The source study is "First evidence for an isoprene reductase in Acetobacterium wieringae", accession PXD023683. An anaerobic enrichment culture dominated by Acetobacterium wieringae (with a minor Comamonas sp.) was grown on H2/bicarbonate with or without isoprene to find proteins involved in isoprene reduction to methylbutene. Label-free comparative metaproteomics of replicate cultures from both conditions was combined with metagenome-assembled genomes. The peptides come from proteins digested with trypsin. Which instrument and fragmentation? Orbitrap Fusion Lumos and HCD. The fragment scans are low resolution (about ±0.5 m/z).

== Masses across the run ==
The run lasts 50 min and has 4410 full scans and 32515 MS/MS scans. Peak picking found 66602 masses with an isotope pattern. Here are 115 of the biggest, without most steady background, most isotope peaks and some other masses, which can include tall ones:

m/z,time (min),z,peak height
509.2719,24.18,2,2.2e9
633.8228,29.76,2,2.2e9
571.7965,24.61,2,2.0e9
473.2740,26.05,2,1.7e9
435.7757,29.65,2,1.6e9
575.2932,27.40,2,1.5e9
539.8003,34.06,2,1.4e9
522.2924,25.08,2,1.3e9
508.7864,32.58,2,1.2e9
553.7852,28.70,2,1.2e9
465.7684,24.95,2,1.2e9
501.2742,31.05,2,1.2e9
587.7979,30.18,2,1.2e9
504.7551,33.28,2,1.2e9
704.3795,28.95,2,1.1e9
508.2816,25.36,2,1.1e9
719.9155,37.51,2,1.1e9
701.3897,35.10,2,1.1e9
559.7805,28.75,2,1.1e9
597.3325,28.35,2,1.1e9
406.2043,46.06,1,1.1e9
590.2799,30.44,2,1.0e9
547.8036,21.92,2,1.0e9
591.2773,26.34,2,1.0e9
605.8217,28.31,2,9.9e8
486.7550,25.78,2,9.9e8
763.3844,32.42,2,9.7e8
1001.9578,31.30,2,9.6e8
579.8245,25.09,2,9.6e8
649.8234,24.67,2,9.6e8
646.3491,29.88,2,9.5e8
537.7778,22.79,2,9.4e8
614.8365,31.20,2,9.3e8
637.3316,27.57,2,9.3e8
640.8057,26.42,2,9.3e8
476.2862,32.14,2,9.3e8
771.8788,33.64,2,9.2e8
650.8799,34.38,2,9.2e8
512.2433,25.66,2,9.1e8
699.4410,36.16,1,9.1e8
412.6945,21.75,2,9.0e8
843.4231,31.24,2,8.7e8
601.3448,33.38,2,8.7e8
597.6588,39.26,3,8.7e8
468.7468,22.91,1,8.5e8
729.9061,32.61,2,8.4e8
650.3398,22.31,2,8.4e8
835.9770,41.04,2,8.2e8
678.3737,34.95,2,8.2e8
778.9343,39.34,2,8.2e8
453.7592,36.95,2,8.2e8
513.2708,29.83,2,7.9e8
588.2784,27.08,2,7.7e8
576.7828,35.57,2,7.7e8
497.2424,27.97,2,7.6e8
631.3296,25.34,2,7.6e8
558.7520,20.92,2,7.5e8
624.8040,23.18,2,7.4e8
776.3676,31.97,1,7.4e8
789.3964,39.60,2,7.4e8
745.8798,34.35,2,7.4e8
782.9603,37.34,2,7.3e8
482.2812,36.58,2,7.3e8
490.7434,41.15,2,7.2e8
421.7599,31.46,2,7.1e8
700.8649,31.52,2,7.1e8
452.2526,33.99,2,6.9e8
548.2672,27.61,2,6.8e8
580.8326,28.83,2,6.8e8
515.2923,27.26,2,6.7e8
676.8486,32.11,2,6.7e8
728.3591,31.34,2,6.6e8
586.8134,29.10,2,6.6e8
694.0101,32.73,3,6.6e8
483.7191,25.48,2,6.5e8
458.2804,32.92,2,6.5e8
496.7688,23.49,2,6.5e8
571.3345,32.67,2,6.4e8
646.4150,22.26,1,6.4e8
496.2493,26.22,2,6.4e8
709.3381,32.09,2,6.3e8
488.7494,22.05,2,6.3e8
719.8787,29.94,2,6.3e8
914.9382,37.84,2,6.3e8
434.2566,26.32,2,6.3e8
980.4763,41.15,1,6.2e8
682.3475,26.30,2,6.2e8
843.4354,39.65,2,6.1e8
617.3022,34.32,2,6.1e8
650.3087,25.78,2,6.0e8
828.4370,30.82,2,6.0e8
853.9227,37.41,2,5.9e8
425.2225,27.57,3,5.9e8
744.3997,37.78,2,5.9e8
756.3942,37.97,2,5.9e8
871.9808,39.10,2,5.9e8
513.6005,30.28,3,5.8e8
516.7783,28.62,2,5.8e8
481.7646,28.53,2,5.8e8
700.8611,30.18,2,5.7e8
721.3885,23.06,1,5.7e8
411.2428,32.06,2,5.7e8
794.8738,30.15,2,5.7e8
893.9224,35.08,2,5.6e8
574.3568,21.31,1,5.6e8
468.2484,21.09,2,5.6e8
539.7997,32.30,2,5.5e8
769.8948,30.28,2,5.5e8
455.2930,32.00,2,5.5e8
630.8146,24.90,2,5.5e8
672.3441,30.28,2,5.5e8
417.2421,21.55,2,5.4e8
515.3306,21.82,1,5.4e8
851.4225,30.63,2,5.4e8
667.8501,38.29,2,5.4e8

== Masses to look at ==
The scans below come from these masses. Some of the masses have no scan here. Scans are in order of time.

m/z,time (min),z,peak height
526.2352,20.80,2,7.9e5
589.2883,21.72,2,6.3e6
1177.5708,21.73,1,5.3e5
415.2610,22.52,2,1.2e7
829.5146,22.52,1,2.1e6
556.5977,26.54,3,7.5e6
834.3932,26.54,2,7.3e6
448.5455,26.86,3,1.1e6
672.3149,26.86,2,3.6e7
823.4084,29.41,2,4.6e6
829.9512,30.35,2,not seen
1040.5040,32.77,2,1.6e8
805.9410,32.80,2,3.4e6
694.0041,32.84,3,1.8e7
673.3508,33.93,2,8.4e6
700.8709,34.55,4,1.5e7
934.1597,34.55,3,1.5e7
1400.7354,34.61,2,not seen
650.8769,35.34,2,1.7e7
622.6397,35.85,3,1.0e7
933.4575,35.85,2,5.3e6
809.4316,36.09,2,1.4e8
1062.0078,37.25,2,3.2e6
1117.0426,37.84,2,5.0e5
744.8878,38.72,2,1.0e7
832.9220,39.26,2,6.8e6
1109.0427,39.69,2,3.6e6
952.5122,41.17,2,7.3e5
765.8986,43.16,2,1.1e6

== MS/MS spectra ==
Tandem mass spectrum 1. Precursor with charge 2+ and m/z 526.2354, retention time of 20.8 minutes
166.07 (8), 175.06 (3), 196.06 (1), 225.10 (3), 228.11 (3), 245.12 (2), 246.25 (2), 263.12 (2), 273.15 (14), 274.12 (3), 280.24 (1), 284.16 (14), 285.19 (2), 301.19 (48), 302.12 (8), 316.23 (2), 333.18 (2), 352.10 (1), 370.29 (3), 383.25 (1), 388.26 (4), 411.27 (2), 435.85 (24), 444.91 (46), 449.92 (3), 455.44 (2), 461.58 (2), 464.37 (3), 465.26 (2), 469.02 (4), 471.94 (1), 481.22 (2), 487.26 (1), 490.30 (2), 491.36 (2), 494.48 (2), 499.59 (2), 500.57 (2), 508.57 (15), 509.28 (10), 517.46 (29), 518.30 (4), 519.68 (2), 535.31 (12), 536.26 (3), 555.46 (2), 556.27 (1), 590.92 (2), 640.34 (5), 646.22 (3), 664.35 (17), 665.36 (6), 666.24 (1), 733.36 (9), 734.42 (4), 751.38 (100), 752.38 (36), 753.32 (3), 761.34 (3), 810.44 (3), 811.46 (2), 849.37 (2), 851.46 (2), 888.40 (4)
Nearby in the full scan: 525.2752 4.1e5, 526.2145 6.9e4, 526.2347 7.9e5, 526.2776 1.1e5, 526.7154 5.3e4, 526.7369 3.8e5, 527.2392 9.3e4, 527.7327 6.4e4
Fragment assignments: 175.06: y1 +R | 464.37: y4 +MAS | 535.31: y5 +A | 664.35: y6 +E | 751.38: y7 +S | 888.40: y8 +H | 444.91: y8(2+) | 301.19: b2 +YH | 388.26: b3 +S | 733.36: y7-18 | 435.85: y8-18(2+) | 284.16: b2-17 | 370.29: b3-18 | 273.15: a2 | 849.37: a8 | 517.46: precursor-18(2+) | 536.26: y5 M+1 | 665.36: y6 M+1 | 752.38: y7 M+1
Best match: YHSEAMASR (very high, 99%)

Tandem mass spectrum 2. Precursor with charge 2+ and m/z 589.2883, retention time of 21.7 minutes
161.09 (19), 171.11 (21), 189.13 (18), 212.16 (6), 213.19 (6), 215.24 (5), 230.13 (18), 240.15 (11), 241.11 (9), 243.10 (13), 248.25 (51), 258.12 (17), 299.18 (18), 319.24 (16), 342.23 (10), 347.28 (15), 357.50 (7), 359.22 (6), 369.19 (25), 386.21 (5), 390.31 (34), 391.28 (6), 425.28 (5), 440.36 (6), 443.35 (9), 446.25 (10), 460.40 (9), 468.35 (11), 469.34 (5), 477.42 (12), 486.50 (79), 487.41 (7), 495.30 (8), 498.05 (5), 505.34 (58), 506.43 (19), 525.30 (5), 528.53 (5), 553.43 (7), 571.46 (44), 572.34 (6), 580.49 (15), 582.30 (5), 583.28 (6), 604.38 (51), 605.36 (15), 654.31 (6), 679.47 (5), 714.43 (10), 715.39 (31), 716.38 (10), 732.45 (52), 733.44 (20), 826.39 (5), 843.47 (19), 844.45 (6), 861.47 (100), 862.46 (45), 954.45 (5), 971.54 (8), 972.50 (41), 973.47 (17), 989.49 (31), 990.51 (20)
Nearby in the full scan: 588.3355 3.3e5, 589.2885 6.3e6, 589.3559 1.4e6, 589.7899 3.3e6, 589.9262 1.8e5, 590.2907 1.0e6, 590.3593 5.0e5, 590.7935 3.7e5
Fragment assignments: 248.25: y2 +TK | 319.24: y3 +A | 390.31: y4 +A | 505.34: y5 +D | 604.38: y6 +V | 732.45: y7 +Q | 861.47: y8 +E | 989.49: y9 +Q | 495.30: y9(2+) | 189.13: b2 +ST | 446.25: b4 +QE | 230.13: y2-18 | 714.43: y7-18 | 715.39: y7-17 | 843.47: y8-18 | 971.54: y9-18 | 972.50: y9-17 | 171.11: b2-18 | 299.18: b3-18 | 161.09: a2 | 580.49: precursor-18(2+) | 391.28: y4 M+1 | 506.43: y5 M+1 | 605.36: y6 M+1 | 716.38: y7-17 M+1 | 733.44: y7 M+1 | 862.46: y8 M+1 | 973.47: y9-17 M+1 | 990.51: y9 M+1
Best match: STQEQVDAATK (very high, 99%)

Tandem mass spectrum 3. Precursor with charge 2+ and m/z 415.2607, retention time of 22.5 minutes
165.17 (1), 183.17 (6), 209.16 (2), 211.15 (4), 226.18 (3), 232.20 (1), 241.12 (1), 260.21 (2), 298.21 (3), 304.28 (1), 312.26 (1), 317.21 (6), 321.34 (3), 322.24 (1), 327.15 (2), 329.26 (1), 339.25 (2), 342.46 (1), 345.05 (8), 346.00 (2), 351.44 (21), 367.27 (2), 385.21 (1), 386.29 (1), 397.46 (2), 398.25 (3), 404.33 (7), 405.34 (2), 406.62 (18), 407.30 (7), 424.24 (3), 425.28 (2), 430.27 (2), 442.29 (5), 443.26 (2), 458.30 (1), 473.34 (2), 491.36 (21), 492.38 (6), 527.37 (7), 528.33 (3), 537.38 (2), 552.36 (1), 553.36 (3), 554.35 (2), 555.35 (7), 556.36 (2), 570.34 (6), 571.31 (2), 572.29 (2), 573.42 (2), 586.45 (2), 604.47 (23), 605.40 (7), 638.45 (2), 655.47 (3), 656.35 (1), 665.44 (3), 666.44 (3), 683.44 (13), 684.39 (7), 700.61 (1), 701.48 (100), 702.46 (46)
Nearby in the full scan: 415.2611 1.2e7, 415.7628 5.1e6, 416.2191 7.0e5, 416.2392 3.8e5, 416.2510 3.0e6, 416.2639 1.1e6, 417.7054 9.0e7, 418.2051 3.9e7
Fragment assignments: 260.21: y2 +LK | 317.21: y3 +G | 404.33: y4 +S | 491.36: y5 +S | 604.47: y6 +L | 701.48: y7 +P | 351.44: y7(2+) | 226.18: b2 +KP | 570.34: b6 | 683.44: b7 +L | 321.34: b3-18 | 553.36: b6-17 | 665.44: b7-18 | 666.44: b7-17 | 655.47: a7 | 406.62: precursor-18(2+) | 405.34: y4 M+1 | 492.38: y5 M+1 | 571.31: b6 M+1 | 605.40: y6 M+1 | 702.46: y7 M+1
Best match: KPLSSGLK (very high, 99%)

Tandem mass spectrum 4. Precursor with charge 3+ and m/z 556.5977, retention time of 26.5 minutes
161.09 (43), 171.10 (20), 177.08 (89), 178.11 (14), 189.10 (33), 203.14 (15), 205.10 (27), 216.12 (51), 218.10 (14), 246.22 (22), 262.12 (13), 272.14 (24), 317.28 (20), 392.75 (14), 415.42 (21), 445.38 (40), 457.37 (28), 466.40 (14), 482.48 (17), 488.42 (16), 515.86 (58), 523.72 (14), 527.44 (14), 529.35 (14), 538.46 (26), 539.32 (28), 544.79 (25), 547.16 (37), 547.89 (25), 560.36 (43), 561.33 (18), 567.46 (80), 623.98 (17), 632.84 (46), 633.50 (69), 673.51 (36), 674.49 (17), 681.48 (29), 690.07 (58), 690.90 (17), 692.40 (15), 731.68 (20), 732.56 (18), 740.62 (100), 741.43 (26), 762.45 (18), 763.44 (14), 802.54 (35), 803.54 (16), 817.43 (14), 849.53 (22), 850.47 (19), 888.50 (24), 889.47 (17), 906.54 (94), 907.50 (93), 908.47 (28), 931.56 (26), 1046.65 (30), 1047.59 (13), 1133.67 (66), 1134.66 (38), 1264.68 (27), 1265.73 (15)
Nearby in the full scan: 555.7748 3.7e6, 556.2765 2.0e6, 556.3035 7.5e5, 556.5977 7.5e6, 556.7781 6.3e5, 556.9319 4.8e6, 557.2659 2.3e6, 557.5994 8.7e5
Fragment assignments: 246.22: y2 +VK | 317.28: y3 +A | 445.38: y4 +K | 560.36: y5 +D | 673.51: y6 +I | 802.54: y7 +E | 931.56: y8 +E | 466.40: y8(2+) | 1046.65: y9 +D | 523.72: y9(2+) | 1133.67: y10 +S | 567.46: y10(2+) | 1264.68: y11 +M | 632.84: y11(2+) | 690.07: y12(2+) +N | 740.62: y13(2+) +T | 189.10: b2 +ST | 392.75: y7-18(2+) | 457.37: y8-18(2+) | 623.98: y11-18(2+) | 171.10: b2-18 | 272.14: b3-18 | 161.09: a2 | 262.12: a3 | 561.33: y5 M+1 | 674.49: y6 M+1 | 803.54: y7 M+1 | 1047.59: y9 M+1 | 1134.66: y10 M+1 | 1265.73: y11 M+1
Best match: STTNMSDEEIDKAVK (very high, 99%)

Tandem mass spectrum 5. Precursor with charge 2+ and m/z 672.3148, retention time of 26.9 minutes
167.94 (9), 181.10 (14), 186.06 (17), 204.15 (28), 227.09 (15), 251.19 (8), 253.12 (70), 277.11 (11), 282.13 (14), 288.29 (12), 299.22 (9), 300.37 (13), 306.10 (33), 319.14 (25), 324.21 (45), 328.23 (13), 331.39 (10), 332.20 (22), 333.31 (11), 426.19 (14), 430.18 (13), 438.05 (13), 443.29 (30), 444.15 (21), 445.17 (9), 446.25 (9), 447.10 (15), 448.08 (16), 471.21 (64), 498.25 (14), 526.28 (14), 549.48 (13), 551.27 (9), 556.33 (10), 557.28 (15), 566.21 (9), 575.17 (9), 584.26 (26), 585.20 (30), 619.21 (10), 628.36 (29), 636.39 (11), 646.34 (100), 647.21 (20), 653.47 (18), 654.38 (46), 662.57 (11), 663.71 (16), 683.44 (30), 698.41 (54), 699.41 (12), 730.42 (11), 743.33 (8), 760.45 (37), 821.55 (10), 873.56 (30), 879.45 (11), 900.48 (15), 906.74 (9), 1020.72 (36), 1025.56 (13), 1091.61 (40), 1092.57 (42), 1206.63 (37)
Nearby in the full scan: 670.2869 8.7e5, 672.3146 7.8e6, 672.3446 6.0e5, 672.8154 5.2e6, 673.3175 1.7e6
Fragment assignments: 204.15: y2 +GK | 319.14: y3 +D | 646.34: y6 +PTE | 760.45: y7 +N | 873.56: y8 +I | 1020.72: y9 +F | 1091.61: y10 +A | 1206.63: y11 +D | 253.12: b2 +HD | 324.21: b3 +A | 471.21: b4 +F | 584.26: b5 +I | 698.41: b6 +N | 1025.56: b9 +PTE | 628.36: y6-18 | 306.10: b3-18 | 879.45: b8-17 | 443.29: a4 | 556.33: a5 | 647.21: y6 M+1 | 699.41: b6 M+1
Best match: HDAFINPTEDGK (very high, 99%)

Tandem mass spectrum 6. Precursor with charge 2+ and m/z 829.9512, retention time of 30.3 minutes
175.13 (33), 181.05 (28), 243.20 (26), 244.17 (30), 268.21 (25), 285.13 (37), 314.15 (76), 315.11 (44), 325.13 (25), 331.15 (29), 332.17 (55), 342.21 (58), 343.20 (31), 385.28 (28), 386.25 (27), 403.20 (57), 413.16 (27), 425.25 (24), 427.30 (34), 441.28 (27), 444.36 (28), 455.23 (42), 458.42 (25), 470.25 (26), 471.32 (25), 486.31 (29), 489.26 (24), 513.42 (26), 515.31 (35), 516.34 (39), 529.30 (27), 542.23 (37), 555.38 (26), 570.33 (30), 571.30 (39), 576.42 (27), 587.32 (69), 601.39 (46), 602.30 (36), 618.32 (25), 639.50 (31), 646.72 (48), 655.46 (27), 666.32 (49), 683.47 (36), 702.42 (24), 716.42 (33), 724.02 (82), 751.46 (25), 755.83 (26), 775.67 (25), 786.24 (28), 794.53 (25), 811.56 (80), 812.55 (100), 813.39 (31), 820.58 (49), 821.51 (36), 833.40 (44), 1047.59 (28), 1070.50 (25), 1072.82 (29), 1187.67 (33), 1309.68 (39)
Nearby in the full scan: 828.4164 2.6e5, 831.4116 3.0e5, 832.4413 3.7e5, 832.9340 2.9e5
Fragment assignments: none made
Best match: unassigned

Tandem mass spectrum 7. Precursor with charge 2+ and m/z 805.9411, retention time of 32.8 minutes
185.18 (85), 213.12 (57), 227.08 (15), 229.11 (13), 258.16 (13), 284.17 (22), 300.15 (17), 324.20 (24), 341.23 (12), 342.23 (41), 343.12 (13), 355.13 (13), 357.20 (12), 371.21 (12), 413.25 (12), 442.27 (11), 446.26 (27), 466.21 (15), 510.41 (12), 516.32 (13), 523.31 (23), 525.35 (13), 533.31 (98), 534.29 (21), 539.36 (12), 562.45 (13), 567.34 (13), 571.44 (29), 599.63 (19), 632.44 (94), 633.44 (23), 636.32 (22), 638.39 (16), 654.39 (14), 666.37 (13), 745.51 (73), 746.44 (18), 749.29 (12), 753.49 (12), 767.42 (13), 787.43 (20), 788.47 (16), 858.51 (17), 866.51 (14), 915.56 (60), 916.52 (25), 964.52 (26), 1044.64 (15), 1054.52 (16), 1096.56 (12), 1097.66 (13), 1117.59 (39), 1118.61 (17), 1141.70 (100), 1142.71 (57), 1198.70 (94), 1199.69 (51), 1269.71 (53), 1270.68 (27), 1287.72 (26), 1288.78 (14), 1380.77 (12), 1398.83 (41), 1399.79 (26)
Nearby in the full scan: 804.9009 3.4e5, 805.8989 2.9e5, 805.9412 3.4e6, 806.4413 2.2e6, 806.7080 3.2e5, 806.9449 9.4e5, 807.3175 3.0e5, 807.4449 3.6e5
Fragment assignments: 446.26: y4 | 533.31: y5 +S | 632.44: y6 +V | 745.51: y7 +I | 858.51: y8 +L | 915.56: y9 +G | 1044.64: y10 +E | 1141.70: y11 +P | 571.44: y11(2+) | 1198.70: y12 +G | 1269.71: y13 +A | 1398.83: y14 +E | 213.12: b2 +IV | 342.23: b3 +E | 413.25: b4 +A | 567.34: b6 +GP | 753.49: b8 +EG | 866.51: b9 +L | 258.16: y2-17 | 371.21: y3-18 | 516.32: y5-17 | 1380.77: y14-18 | 324.20: b3-18 | 185.18: a2 | 442.27: a5 | 539.36: a6 | 534.29: y5 M+1 | 633.44: y6 M+1 | 746.44: y7 M+1 | 916.52: y9 M+1 | 1142.71: y11 M+1 | 1199.69: y12 M+1 | 1270.68: y13 M+1 | 1399.79: y14 M+1
Best match: IVEAGPEGLIVSGNQK (very high, 99%)

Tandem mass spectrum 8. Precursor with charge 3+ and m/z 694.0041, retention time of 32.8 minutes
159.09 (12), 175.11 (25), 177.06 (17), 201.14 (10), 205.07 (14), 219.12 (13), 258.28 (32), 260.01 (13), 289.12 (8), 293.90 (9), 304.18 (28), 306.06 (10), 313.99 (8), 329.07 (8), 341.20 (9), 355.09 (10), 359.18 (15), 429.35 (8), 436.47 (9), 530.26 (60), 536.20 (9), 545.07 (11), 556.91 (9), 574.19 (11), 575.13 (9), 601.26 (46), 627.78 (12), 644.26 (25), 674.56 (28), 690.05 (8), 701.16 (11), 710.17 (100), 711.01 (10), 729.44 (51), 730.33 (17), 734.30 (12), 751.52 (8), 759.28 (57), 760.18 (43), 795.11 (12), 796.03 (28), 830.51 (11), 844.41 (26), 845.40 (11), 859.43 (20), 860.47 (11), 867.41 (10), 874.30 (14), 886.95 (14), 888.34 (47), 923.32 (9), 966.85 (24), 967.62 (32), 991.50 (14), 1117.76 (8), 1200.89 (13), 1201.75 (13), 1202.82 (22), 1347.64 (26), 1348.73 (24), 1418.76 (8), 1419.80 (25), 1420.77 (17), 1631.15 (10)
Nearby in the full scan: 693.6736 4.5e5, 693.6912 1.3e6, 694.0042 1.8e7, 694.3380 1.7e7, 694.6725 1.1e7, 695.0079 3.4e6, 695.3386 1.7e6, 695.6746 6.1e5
Fragment assignments: 175.11: y1 +R | 304.18: y2 +E | 530.26: y4 +PE | 601.26: y5 +A | 729.44: y6 +K | 844.41: y7 +D | 536.20: y9(2+) +NI | 1347.64: y11 +FE | 674.56: y11(2+) | 1418.76: y12 +A | 710.17: y12(2+) | 759.28: y13(2+) +V | 795.11: y14(2+) +A | 859.43: y15(2+) +E | 888.34: y16(2+) +G | 966.85: y18(2+) +GT | 205.07: b2 +FG | 306.06: b3 +T | 644.26: b7-18 | 177.06: a2 | 730.33: y6 M+1 | 845.40: y7 M+1 | 1348.73: y11 M+1
Best match: FGTGEAVAFENIDKAPEER (very high, 99%)

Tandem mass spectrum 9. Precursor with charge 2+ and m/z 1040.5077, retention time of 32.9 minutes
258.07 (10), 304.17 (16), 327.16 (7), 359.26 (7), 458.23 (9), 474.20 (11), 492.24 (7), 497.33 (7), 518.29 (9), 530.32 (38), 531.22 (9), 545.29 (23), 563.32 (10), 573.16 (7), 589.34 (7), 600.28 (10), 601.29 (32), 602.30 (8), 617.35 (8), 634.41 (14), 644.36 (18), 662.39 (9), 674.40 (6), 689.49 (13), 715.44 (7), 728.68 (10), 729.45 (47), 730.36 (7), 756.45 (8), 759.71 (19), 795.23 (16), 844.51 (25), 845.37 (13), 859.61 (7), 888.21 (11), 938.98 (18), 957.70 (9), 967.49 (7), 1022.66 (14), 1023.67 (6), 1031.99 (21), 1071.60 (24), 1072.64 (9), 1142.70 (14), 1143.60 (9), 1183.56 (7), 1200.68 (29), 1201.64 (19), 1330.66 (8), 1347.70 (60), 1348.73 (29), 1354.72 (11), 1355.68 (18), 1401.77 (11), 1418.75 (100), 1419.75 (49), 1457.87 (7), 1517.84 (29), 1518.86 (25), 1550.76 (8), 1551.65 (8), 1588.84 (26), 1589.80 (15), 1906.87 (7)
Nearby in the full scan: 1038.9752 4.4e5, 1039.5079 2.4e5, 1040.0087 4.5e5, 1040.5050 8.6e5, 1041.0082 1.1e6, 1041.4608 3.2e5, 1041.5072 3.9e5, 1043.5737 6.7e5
The same neutral mass as scan 8, at another charge and at about the same time. Recurring here: scan 8's y7, y11, y11(2+), y12, y13(2+), y14(2+), y15(2+) and y16(2+).
Fragment assignments: 304.17: y2 +ER | 530.32: y4 +PE | 601.29: y5 +A | 729.45: y6 +K | 844.51: y7 +D | 957.70: y8 +I | 1071.60: y9 +N | 1200.68: y10 +E | 1347.70: y11 +F | 674.40: y11(2+) | 1418.75: y12 +A | 1517.84: y13 +V | 759.71: y13(2+) | 1588.84: y14 +A | 795.23: y14(2+) | 859.61: y15(2+) +E | 888.21: y16(2+) +G | 492.24: b5 | 563.32: b6 +A | 662.39: b7 +V | 1550.76: b15 | 1183.56: y10-17 | 1330.66: y11-17 | 1401.77: y12-17 | 474.20: b5-18 | 545.29: b6-18 | 644.36: b7-18 | 715.44: b8-18 | 634.41: a7 | 531.22: y4 M+1 | 602.30: y5 M+1 | 730.36: y6 M+1 | 845.37: y7 M+1 | 1072.64: y9 M+1 | 1201.64: y10 M+1 | 1348.73: y11 M+1 | 1419.75: y12 M+1 | 1518.86: y13 M+1 | 1551.65: b15 M+1 | 1589.80: y14 M+1
Best match: FGTGEAVAFENIDKAPEER (very high, 99%)

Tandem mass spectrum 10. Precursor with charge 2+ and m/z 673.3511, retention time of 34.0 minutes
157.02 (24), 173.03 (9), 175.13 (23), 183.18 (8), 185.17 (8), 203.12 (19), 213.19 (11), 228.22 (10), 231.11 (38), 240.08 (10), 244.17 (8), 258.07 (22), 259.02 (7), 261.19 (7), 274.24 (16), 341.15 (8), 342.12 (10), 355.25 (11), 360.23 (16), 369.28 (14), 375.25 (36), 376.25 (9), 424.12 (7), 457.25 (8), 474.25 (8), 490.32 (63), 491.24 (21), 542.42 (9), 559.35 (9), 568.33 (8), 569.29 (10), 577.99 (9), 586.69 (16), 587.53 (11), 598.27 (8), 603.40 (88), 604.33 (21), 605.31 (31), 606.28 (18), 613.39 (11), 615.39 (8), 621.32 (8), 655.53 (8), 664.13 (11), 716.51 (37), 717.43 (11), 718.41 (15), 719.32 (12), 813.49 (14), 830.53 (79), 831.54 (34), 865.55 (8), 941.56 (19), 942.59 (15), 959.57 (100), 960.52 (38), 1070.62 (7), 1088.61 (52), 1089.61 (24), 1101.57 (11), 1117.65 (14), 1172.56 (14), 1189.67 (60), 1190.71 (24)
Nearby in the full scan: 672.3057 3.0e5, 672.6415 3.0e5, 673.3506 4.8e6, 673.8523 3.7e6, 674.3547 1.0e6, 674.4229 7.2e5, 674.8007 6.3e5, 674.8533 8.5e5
Fragment assignments: 175.13: y1 +R | 274.24: y2 +V | 375.25: y3 +T | 490.32: y4 +D | 603.40: y5 +L | 716.51: y6 +L | 830.53: y7 +N | 959.57: y8 +E | 1088.61: y9 +E | 1189.67: y10 +T | 258.07: b3 +GVT | 813.49: y7-17 | 941.56: y8-18 | 1070.62: y9-18 | 369.28: b4-18 | 613.39: b6-17 | 376.25: y3 M+1 | 491.24: y4 M+1 | 604.33: y5 M+1 | 717.43: y6 M+1 | 831.54: y7 M+1 | 942.59: y8-18 M+1 | 960.52: y8 M+1 | 1089.61: y9 M+1 | 1190.71: y10 M+1
Best match: GVTEENLLDTVR (very high, 99%)

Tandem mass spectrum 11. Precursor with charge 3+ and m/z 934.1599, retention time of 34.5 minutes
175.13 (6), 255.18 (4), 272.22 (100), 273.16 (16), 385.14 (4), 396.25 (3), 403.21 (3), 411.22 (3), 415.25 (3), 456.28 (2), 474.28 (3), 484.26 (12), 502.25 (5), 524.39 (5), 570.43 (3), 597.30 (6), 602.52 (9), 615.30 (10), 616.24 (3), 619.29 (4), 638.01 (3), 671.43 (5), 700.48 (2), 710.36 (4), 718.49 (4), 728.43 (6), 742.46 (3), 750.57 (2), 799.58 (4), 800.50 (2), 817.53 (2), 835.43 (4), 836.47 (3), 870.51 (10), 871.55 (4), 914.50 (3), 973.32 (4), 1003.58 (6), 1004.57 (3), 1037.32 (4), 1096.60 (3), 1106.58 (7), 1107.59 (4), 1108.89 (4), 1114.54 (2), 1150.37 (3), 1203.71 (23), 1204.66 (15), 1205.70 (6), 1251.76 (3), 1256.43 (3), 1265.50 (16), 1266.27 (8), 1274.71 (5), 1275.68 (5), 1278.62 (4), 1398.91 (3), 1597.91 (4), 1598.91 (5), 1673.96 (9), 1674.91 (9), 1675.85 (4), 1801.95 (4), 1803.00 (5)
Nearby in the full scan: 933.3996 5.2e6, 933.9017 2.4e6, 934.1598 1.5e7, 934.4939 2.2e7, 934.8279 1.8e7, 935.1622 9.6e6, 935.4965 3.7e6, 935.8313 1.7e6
Fragment assignments: 175.13: y1 +R | 272.22: y2 +P | 1106.58: y10 | 1203.71: y11 +P | 602.52: y11(2+) | 1274.71: y12 +A | 638.01: y12(2+) | 973.32: y18(2+) | 1037.32: y19(2+) +K | 1150.37: y21(2+) +LI | 403.21: b4 | 502.25: b5 +V | 615.30: b6 +L | 728.43: b7 +I | 1251.76: b12 | 1398.91: b13 +F | 1597.91: b15 +QA | 799.58: b15(2+) | 1265.50: b24(2+) | 255.18: y2-17 | 385.14: b4-18 | 484.26: b5-18 | 597.30: b6-18 | 710.36: b7-18 | 474.28: a5 | 870.51: b25-18(3+) or b25-17(3+) | 616.24: b6 M+1 | 1107.59: y10 M+1 | 1204.66: y11 M+1
Best match: EGDTVLIKPNLAFQAPPESHAVVDPR (very high, 99%)

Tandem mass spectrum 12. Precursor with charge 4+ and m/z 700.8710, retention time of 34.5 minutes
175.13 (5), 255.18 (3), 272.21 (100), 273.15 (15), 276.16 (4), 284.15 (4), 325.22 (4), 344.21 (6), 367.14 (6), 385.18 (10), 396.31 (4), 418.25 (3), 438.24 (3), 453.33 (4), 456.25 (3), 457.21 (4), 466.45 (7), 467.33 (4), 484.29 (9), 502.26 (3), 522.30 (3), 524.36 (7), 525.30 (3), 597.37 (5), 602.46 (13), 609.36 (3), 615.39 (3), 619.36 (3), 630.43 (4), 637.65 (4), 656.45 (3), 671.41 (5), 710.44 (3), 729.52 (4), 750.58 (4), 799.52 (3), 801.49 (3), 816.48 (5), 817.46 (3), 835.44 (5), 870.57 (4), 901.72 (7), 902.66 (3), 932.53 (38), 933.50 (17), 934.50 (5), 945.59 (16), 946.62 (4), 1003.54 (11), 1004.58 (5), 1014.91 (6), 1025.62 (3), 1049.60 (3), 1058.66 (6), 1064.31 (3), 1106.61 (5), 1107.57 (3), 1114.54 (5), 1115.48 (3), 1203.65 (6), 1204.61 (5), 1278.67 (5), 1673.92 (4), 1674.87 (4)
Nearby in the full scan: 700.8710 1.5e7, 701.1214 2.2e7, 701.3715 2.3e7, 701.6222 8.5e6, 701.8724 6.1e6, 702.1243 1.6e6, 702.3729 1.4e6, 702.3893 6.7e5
The same neutral mass as scan 11, in a different charge state and at about the same time. Shared peaks include scan 11's b5, b6, y1, y2, y10, y11 and y11(2+).
Fragment assignments: 175.13: y1 +R | 272.21: y2 +P | 656.45: y6 | 1106.61: y10 | 1203.65: y11 +P | 602.46: y11(2+) | 502.26: b5 | 615.39: b6 +L | 255.18: y2-17 | 284.15: b3-18 | 385.18: b4-18 | 484.29: b5-18 | 597.37: b6-18 | 710.44: b7-18 | 1049.60: b10-18 | 1107.57: y10 M+1 | 1204.61: y11 M+1
Best match: EGDTVLIKPNLAFQAPPESHAVVDPR (high, 90%)

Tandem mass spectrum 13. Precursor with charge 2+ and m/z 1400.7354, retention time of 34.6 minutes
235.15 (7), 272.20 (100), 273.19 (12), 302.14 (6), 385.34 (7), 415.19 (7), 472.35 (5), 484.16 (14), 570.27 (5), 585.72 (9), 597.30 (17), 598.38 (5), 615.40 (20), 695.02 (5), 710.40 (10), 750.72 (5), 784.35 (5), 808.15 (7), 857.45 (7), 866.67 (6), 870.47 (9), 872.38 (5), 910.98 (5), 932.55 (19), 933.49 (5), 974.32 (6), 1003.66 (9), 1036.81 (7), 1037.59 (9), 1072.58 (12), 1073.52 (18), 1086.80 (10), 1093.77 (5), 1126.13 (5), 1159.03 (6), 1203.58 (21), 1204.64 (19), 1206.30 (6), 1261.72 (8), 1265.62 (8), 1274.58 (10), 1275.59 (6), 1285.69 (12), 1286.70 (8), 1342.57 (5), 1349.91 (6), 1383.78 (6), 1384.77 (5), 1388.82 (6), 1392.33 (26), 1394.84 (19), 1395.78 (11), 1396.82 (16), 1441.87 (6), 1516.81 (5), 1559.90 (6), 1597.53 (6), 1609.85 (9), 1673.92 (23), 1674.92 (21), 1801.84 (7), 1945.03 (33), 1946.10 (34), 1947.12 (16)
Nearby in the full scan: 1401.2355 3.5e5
Same neutral mass as scan 12, in a different charge state and at about the same time. Recurring here: scan 12's b6, y2 and y11.
Fragment assignments: 272.20: y2 +PR | 1203.58: y11 | 1274.58: y12 +A | 1945.03: y18 | 1093.77: y20(2+) +IK | 302.14: b3 +EGD | 615.40: b6 +TVL | 385.34: b4-18 | 484.16: b5-18 | 597.30: b6-18 | 710.40: b7-18 | 598.38: b6-18 M+1 | 1204.64: y11 M+1 | 1275.59: y12 M+1 | 1946.10: y18 M+1
Best match: EGDTVLIKPNLAFQAPPESHAVVDPR (high, 90%)

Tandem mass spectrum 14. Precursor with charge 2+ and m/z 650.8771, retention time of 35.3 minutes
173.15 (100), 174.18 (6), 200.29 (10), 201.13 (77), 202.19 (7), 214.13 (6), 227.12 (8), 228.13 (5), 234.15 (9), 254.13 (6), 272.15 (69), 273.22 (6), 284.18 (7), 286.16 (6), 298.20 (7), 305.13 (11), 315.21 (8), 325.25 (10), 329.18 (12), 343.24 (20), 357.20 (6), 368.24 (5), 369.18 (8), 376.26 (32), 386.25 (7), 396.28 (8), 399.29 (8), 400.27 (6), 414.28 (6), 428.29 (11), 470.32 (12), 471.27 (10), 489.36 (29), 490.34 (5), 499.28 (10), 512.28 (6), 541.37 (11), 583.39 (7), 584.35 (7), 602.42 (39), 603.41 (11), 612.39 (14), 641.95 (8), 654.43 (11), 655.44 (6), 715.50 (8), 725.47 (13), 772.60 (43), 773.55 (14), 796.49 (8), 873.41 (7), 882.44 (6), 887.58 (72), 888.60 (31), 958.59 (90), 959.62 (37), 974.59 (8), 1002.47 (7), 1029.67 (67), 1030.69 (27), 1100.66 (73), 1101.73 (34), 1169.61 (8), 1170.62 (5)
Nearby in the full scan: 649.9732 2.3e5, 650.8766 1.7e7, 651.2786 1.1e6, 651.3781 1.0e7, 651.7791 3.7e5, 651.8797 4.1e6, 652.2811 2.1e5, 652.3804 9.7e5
Fragment assignments: 234.15: y2 +SK | 305.13: y3 +A | 376.26: y4 +A | 489.36: y5 +I | 602.42: y6 +I | 715.50: y7 +I | 772.60: y8 +G | 887.58: y9 +D | 958.59: y10 +A | 1029.67: y11 +A | 1100.66: y12 +A | 201.13: b2 +SL | 272.15: b3 +A | 343.24: b4 +A | 414.28: b5 +A | 254.13: b3-18 | 325.25: b4-18 | 396.28: b5-18 | 512.28: b6-17 | 173.15: a2 | 315.21: a4 | 386.25: a5 | 641.95: precursor-18(2+) | 490.34: y5 M+1 | 603.41: y6 M+1 | 773.55: y8 M+1 | 888.60: y9 M+1 | 959.62: y10 M+1 | 1030.69: y11 M+1 | 1101.73: y12 M+1
Best match: SLAAADGIIIAASK (very high, 99%)

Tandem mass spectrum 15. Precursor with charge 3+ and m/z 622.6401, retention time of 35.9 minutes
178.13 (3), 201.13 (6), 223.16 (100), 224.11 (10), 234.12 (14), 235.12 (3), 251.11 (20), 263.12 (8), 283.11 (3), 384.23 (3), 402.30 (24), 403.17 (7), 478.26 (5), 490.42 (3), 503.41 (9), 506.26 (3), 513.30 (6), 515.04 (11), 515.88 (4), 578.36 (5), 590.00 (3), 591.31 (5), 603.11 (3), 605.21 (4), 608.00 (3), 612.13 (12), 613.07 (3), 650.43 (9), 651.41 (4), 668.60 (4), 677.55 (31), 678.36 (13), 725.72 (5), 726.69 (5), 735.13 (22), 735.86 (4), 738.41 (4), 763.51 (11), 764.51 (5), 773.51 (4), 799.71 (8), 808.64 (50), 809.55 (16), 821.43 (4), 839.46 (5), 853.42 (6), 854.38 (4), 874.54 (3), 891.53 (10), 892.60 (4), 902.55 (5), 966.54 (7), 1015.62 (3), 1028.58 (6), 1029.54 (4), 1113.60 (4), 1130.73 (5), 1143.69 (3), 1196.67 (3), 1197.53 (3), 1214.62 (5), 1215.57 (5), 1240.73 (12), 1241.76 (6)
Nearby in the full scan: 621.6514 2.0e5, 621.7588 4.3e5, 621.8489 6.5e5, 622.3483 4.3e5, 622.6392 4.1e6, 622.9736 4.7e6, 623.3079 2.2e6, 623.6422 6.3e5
Fragment assignments: 234.12: y2 +SK | 402.30: y4 +PA | 503.41: y5 +T | 650.43: y6 +F | 763.51: y7 +I | 891.53: y8 +Q | 1028.58: y9 +H | 515.04: y9(2+) | 1143.69: y10 +D | 1240.73: y11 +P | 677.55: y12(2+) +L | 735.13: y13(2+) +D | 808.64: y14(2+) +F | 251.11: b2 +SY | 513.30: b4 +FD | 874.54: y8-17 | 612.13: y11-18(2+) | 223.16: a2 | 403.17: y4 M+1 | 651.41: y6 M+1 | 764.51: y7 M+1 | 892.60: y8 M+1 | 1029.54: y9 M+1 | 1241.76: y11 M+1
Best match: SYFDLPDHQIFTPASK (very high, 99%)

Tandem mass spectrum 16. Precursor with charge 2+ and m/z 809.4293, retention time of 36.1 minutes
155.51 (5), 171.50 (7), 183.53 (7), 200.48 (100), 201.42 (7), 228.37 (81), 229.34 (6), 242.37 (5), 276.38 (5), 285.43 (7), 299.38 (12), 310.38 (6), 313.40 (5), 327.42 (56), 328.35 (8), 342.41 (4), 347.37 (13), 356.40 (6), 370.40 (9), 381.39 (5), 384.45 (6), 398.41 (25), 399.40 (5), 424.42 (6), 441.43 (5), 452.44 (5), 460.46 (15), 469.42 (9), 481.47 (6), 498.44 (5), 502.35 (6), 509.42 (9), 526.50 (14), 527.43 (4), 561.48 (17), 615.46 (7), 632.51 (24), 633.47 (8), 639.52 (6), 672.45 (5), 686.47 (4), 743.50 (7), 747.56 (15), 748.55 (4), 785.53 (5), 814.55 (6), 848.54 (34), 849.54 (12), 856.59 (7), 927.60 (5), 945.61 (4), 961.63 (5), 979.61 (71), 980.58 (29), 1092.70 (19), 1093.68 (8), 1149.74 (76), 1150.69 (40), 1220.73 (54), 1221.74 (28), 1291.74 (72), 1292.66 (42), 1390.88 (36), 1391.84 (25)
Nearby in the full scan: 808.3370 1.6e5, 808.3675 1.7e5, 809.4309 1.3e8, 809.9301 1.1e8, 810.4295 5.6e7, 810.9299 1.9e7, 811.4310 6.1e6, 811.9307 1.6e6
Fragment assignments: 276.38: y2 +EK | 347.37: y3 +A | 460.46: y4 +L | 561.48: y5 +T | 632.51: y6 +A | 747.56: y7 +D | 848.54: y8 +T | 979.61: y9 +M | 1092.70: y10 +I | 1149.74: y11 +G | 1220.73: y12 +A | 1291.74: y13 +A | 1390.88: y14 +V | 228.37: b2 +NI | 327.42: b3 +V | 398.41: b4 +A | 469.42: b5 +A | 526.50: b6 +G | 639.52: b7 +I | 615.46: y6-17 | 961.63: y9-18 | 481.47: y9-18(2+) | 743.50: y15-18(2+) | 310.38: b3-17 | 381.39: b4-17 | 452.44: b5-17 | 509.42: b6-17 | 200.48: a2 | 299.38: a3 | 370.40: a4 | 441.43: a5 | 498.44: a6 | 399.40: b4 M+1 | 527.43: b6 M+1 | 633.47: y6 M+1 | 748.55: y7 M+1 | 849.54: y8 M+1 | 980.58: y9 M+1 | 1093.68: y10 M+1 | 1150.69: y11 M+1 | 1221.74: y12 M+1 | 1292.66: y13 M+1 | 1391.84: y14 M+1
Best match: NIVAAGIMTDATLAEK (very high, 99%)

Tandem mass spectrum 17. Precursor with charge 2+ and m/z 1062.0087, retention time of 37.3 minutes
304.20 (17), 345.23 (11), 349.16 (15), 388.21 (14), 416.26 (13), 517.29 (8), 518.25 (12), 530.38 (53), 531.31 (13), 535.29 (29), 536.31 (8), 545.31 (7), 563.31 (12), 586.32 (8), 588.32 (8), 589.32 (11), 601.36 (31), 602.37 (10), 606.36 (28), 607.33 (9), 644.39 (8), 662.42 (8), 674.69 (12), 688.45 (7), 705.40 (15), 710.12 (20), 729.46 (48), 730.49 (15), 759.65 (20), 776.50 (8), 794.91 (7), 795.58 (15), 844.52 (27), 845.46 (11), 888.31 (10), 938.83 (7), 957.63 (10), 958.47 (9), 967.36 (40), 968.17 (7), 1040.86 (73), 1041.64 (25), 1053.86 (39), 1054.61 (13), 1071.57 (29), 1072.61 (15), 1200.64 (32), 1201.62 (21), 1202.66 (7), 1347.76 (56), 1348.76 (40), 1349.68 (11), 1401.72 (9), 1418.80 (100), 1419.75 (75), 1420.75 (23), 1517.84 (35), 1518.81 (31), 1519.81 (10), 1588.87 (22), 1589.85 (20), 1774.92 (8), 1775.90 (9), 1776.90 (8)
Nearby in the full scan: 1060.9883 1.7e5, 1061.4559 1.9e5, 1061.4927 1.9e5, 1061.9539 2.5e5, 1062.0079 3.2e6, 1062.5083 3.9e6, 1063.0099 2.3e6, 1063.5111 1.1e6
Against scan 9, the neutral mass is about 43.00 Da heavier. Recurring here: that scan's y11, y11(2+), y12, y13, y13(2+), y14, y14(2+) and y16(2+). Moved by the same mass: that scan's b5 to 535.29, b6 to 606.36, b7 to 705.40.
Fragment assignments: 304.20: y2 +ER | 530.38: y4 +PE | 601.36: y5 +A | 729.46: y6 +K | 844.52: y7 +D | 957.63: y8 +I | 1071.57: y9 +N | 1200.64: y10 +E | 1347.76: y11 +F | 674.69: y11(2+) | 1418.80: y12 +A | 710.12: y12(2+) | 1517.84: y13 +V | 759.65: y13(2+) | 1588.87: y14 +A | 794.91: y14(2+) | 1774.92: y16 +GE | 888.31: y16(2+) | 938.83: y17(2+) +T | 967.36: y18(2+) +G | 349.16: b3 +(+43.01)-FGT | 535.29: b5 +GE | 606.36: b6 +A | 705.40: b7 +V | 776.50: b8 +A | 416.26: y3-17 | 1054.61: y9-17 | 1401.72: y12-17 | 388.21: b4-18 | 517.29: b5-18 | 518.25: b5-17 | 588.32: b6-18 | 589.32: b6-17 | 688.45: b7-17 | 531.31: y4 M+1 | 536.31: b5 M+1 | 602.37: y5 M+1 | 607.33: b6 M+1 | 730.49: y6 M+1 | 845.46: y7 M+1 | 1072.61: y9 M+1 | 1201.62: y10 M+1 | 1348.76: y11 M+1 | 1419.75: y12 M+1 | 1518.81: y13 M+1 | 1589.85: y14 M+1 | 1775.90: y16 M+1
Best match: (+43.01)-FGTGEAVAFENIDKAPEER (moderate, 75%)

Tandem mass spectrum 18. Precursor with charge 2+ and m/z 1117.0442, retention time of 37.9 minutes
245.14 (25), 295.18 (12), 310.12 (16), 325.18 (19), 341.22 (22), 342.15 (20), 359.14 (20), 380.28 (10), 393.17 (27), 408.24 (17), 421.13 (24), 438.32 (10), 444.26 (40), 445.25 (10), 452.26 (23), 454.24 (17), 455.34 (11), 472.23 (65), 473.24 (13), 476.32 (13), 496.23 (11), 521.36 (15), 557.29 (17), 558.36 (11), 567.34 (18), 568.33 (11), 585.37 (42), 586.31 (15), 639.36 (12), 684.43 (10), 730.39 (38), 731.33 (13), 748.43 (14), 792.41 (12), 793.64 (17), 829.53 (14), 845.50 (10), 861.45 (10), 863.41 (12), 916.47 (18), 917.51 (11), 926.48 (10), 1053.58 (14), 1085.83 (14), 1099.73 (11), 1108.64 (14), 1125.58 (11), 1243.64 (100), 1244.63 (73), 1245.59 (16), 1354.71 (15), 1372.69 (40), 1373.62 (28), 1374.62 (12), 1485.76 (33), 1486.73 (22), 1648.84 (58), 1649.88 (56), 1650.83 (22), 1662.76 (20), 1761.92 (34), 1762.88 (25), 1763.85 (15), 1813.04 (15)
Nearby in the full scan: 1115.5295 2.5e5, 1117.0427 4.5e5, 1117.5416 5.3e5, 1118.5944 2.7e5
Fragment assignments: 310.12: y2 +YK | 452.26: y4 +AA | 730.39: y6 +YD | 829.53: y7 +V | 916.47: y8 +S | 1243.64: y11 +PTE | 1372.69: y12 +E | 1485.76: y13 +L | 1648.84: y14 +Y | 1761.92: y15 +I | 245.14: b2 +M(+15.99)P | 359.14: b3 +N | 472.23: b4 +I | 585.37: b5 +I | 748.43: b6 +Y | 861.45: b7 +L | 1354.71: y12-18 | 341.22: b3-18 | 454.24: b4-18 | 444.26: a4 | 557.29: a5 | 567.34: y5 or b5-18 | 473.24: b4 M+1 | 586.31: b5 M+1 | 917.51: y8 M+1 | 1244.63: y11 M+1 | 1373.62: y12 M+1 | 1649.88: y14 M+1 | 1762.88: y15 M+1
Best match: M(+15.99)PNIIYLEPTESVYDAAYK (very high, 99%)

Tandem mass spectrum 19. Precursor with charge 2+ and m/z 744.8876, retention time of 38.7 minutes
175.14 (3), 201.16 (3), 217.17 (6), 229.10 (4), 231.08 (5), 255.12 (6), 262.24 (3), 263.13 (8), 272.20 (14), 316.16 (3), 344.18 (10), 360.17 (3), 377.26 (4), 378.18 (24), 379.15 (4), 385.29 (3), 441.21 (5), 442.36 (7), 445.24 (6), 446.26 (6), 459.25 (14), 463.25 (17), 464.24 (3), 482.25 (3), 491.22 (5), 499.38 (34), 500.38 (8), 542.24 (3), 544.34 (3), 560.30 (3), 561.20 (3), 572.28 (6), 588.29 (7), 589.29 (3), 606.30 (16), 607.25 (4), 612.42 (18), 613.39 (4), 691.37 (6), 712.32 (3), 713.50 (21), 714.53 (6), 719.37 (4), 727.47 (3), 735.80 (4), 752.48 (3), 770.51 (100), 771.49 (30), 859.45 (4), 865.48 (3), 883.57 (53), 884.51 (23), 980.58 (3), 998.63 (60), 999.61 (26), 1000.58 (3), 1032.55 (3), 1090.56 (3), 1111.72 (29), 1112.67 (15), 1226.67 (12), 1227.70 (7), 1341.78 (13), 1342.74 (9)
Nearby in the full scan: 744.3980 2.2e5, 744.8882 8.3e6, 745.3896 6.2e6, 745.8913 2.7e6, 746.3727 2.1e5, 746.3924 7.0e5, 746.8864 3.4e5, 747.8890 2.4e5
Fragment assignments: 175.14: y1 +R | 272.20: y2 +P | 385.29: y3 +L | 442.36: y4 +G | 499.38: y5 +G | 612.42: y6 +I | 713.50: y7 +T | 770.51: y8 +G | 883.57: y9 +L | 998.63: y10 +D | 1111.72: y11 +L | 1226.67: y12 +D | 1341.78: y13 +N(+0.98) | 263.13: b2 +FN(+0.98) | 378.18: b3 +D | 491.22: b4 +L | 606.30: b5 +D | 719.37: b6 +L | 255.12: y2-17 | 482.25: y5-17 | 752.48: y8-18 | 865.48: y9-18 | 980.58: y10-18 | 360.17: b3-18 | 588.29: b5-18 | 859.45: b8-18 | 463.25: a4 | 691.37: a6 | 379.15: b3 M+1 | 500.38: y5 M+1 | 607.25: b5 M+1 | 613.39: y6 M+1 | 714.53: y7 M+1 | 771.49: y8 M+1 | 884.51: y9 M+1 | 999.61: y10 M+1 | 1112.67: y11 M+1 | 1227.70: y12 M+1 | 1342.74: y13 M+1
Best match: FN(+0.98)DLDLGTIGGLPR (very high, 98%)

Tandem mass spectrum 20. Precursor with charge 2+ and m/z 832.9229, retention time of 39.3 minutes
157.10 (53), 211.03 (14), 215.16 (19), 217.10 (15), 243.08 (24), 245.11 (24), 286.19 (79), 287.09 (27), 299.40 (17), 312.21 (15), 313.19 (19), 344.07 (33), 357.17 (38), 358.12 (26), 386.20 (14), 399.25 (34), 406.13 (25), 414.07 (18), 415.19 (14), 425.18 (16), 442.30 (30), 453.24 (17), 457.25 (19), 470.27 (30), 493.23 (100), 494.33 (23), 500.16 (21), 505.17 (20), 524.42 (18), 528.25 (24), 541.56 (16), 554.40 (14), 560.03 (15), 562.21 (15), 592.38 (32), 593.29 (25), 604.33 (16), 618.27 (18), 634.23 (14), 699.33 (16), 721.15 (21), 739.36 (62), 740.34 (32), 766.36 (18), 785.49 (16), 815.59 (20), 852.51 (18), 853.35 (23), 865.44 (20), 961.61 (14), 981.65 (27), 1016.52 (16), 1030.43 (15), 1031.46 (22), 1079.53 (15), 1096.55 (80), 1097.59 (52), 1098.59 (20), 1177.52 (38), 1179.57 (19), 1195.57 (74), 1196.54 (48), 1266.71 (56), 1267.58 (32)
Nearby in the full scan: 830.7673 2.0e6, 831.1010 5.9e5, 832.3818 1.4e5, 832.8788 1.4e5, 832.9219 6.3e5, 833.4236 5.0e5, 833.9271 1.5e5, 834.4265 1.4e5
Fragment assignments: 406.13: y4 | 493.23: y5 +S | 592.38: y6 +V | 739.36: y7 +F | 852.51: y8 +I | 981.65: y9 +E | 1096.55: y10 +D | 1195.57: y11 +V | 1266.71: y12 +A | 157.10: b2 +GV | 286.19: b3 +E | 399.25: b4 +L | 470.27: b5 +A | 217.10: y2-17 | 1079.53: y10-17 | 442.30: a5 | 494.33: y5 M+1 | 740.34: y7 M+1 | 1097.59: y10 M+1 | 1196.54: y11 M+1 | 1267.58: y12 M+1
Best match: GVELAVDEIFVSDGSK (very high, 99%)

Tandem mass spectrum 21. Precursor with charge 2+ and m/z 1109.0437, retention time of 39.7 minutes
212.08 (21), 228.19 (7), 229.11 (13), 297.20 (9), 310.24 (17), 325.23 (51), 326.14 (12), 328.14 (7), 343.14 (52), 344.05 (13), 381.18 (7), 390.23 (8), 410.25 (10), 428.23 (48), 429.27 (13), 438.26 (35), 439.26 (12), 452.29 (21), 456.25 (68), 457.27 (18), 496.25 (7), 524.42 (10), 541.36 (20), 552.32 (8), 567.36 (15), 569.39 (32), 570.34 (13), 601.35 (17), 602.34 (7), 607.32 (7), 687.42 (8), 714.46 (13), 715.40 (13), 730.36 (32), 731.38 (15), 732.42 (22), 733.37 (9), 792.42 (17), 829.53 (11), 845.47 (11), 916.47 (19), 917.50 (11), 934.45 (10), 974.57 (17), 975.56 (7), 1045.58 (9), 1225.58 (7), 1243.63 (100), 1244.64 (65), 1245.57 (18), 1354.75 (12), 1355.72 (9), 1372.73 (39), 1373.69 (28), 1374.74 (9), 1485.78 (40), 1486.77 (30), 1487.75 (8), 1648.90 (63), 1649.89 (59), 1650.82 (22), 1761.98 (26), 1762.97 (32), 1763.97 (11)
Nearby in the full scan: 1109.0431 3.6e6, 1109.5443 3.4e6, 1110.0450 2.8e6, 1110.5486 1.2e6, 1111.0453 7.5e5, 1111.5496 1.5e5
Relative to scan 18, this peptide measures about 16.00 Da lighter. The peaks in common include that scan's y6, y7, y8, y11, y12, y13, y14 and y15. Moved by the same mass: scan 18's b2 to 229.11, b3 to 343.14, b4 to 456.25, b5 to 569.39, b6 to 732.42.
Fragment assignments: 310.24: y2 +YK | 381.18: y3 +A | 452.29: y4 +A | 567.36: y5 +D | 730.36: y6 +Y | 829.53: y7 +V | 916.47: y8 +S | 1045.58: y9 +E | 1243.63: y11 +PT | 1372.73: y12 +E | 1485.78: y13 +L | 1648.90: y14 +Y | 1761.98: y15 +I | 229.11: b2 +MP | 343.14: b3 +N | 456.25: b4 +I | 569.39: b5 +I | 732.42: b6 +Y | 845.47: b7 +L | 974.57: b8 +E | 1225.58: y11-18 | 1354.75: y12-18 | 212.08: b2-17 | 325.23: b3-18 | 438.26: b4-18 | 552.32: b5-17 | 714.46: b6-18 | 428.23: a4 | 541.36: a5 | 457.27: b4 M+1 | 570.34: b5 M+1 | 731.38: y6 M+1 | 733.37: b6 M+1 | 917.50: y8 M+1 | 975.56: b8 M+1 | 1244.64: y11 M+1 | 1355.72: y12-18 M+1 | 1373.69: y12 M+1 | 1486.77: y13 M+1 | 1649.89: y14 M+1 | 1762.97: y15 M+1
Best match: MPNIIYLEPTESVYDAAYK (very high, 99%)

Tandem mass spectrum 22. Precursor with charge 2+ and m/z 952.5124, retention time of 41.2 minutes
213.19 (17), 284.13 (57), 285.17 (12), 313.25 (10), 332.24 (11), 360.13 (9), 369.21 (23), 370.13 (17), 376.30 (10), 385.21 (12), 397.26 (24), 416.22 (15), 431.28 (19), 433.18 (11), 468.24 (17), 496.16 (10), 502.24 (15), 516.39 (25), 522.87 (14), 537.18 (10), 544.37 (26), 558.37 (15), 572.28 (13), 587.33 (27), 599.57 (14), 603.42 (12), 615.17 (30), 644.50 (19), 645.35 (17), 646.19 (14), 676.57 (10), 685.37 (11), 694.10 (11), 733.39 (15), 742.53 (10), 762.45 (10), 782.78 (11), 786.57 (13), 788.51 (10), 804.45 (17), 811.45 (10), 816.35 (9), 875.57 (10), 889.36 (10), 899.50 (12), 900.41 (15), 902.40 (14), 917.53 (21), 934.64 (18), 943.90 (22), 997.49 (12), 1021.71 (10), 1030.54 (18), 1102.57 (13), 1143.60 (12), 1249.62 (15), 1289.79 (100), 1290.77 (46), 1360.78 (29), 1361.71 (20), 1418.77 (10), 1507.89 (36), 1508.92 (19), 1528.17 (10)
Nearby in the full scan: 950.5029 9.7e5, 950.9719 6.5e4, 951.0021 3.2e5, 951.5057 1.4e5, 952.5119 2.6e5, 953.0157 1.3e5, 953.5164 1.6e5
Fragment assignments: 644.50: y6 | 1021.71: y9 +FTE | 1289.79: y12 +PGN | 1360.78: y13 +A | 1507.89: y14 +F | 213.19: b2 +PD | 284.13: b3 +A | 397.26: b4 +I | 544.37: b5 +F | 1030.54: b10 | 1418.77: b14 | 369.21: a4 | 516.39: a5 | 587.33: a6 | 1290.77: y12 M+1 | 1361.71: y13 M+1 | 1508.92: y14 M+1
Best match: PDAIFAPGNFTESALIIK (very high, 99%)

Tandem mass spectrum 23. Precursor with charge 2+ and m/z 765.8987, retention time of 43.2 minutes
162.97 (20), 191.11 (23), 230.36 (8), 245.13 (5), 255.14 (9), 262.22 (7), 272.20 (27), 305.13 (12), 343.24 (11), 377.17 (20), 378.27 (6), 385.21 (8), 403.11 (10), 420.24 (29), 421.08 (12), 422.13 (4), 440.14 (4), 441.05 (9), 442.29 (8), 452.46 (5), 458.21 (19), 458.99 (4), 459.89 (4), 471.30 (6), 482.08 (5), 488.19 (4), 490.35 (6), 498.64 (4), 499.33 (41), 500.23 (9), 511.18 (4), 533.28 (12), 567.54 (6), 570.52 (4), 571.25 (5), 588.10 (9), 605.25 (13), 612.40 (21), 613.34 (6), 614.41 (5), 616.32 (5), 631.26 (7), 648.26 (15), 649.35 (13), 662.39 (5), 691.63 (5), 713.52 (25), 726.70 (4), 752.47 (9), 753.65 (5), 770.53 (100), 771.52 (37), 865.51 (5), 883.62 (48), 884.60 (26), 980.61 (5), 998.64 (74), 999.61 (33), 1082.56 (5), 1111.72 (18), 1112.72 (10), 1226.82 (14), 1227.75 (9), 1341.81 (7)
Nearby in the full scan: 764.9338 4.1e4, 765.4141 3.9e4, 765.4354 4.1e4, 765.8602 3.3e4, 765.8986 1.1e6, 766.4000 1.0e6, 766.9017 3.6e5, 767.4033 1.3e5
Compared with scan 19, this peptide measures about 42.02 Da heavier. Shared peaks include that scan's y5, y6, y7, y8, y9, y10, y11 and y12. Shifted by that mass: scan 19's b2 to 305.13, b3 to 420.24, b4 to 533.28, b5 to 648.26.
Fragment assignments: 272.20: y2 +PR | 385.21: y3 +L | 442.29: y4 +G | 499.33: y5 +G | 612.40: y6 +I | 713.52: y7 +T | 770.53: y8 +G | 883.62: y9 +L | 998.64: y10 +D | 1111.72: y11 +L | 1226.82: y12 +D | 191.11: b1 +(+43.01)-F | 305.13: b2 +N | 420.24: b3 +D | 533.28: b4 +L | 648.26: b5 +D | 255.14: y2-17 | 752.47: y8-18 | 865.51: y9-18 | 980.61: y10-18 | 403.11: b3-17 | 631.26: b5-17 | 500.23: y5 M+1 | 613.34: y6 M+1 | 753.65: y8-18 M+1 | 771.52: y8 M+1 | 884.60: y9 M+1 | 999.61: y10 M+1 | 1112.72: y11 M+1 | 1227.75: y12 M+1
Best match: (+43.01)-FNDLDLGTIGGLPR (high, 85%)

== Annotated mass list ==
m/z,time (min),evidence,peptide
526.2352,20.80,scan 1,YHSEAMASR
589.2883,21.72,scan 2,STQEQVDAATK
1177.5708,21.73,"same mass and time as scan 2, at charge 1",STQEQVDAATK
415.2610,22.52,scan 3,KPLSSGLK
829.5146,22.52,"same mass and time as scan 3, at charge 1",KPLSSGLK
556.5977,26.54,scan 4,STTNMSDEEIDKAVK
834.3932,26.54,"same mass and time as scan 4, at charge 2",STTNMSDEEIDKAVK
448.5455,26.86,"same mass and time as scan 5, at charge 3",HDAFINPTEDGK
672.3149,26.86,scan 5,HDAFINPTEDGK
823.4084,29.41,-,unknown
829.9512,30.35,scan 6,unknown
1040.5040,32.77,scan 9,FGTGEAVAFENIDKAPEER
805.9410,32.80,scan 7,IVEAGPEGLIVSGNQK
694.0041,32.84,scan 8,FGTGEAVAFENIDKAPEER
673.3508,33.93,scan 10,GVTEENLLDTVR
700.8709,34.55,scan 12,EGDTVLIKPNLAFQAPPESHAVVDPR
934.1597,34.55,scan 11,EGDTVLIKPNLAFQAPPESHAVVDPR
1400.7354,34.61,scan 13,EGDTVLIKPNLAFQAPPESHAVVDPR
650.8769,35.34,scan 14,SLAAADGIIIAASK
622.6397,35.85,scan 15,SYFDLPDHQIFTPASK
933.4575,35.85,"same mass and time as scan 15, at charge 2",SYFDLPDHQIFTPASK
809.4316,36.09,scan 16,NIVAAGIMTDATLAEK
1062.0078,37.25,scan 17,(+43.01)-FGTGEAVAFENIDKAPEER (uncertain)
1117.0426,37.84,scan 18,M(+15.99)PNIIYLEPTESVYDAAYK
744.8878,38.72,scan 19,FN(+0.98)DLDLGTIGGLPR
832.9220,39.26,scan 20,GVELAVDEIFVSDGSK
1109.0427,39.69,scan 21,MPNIIYLEPTESVYDAAYK
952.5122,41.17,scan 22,PDAIFAPGNFTESALIIK
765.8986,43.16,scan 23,(+43.01)-FNDLDLGTIGGLPR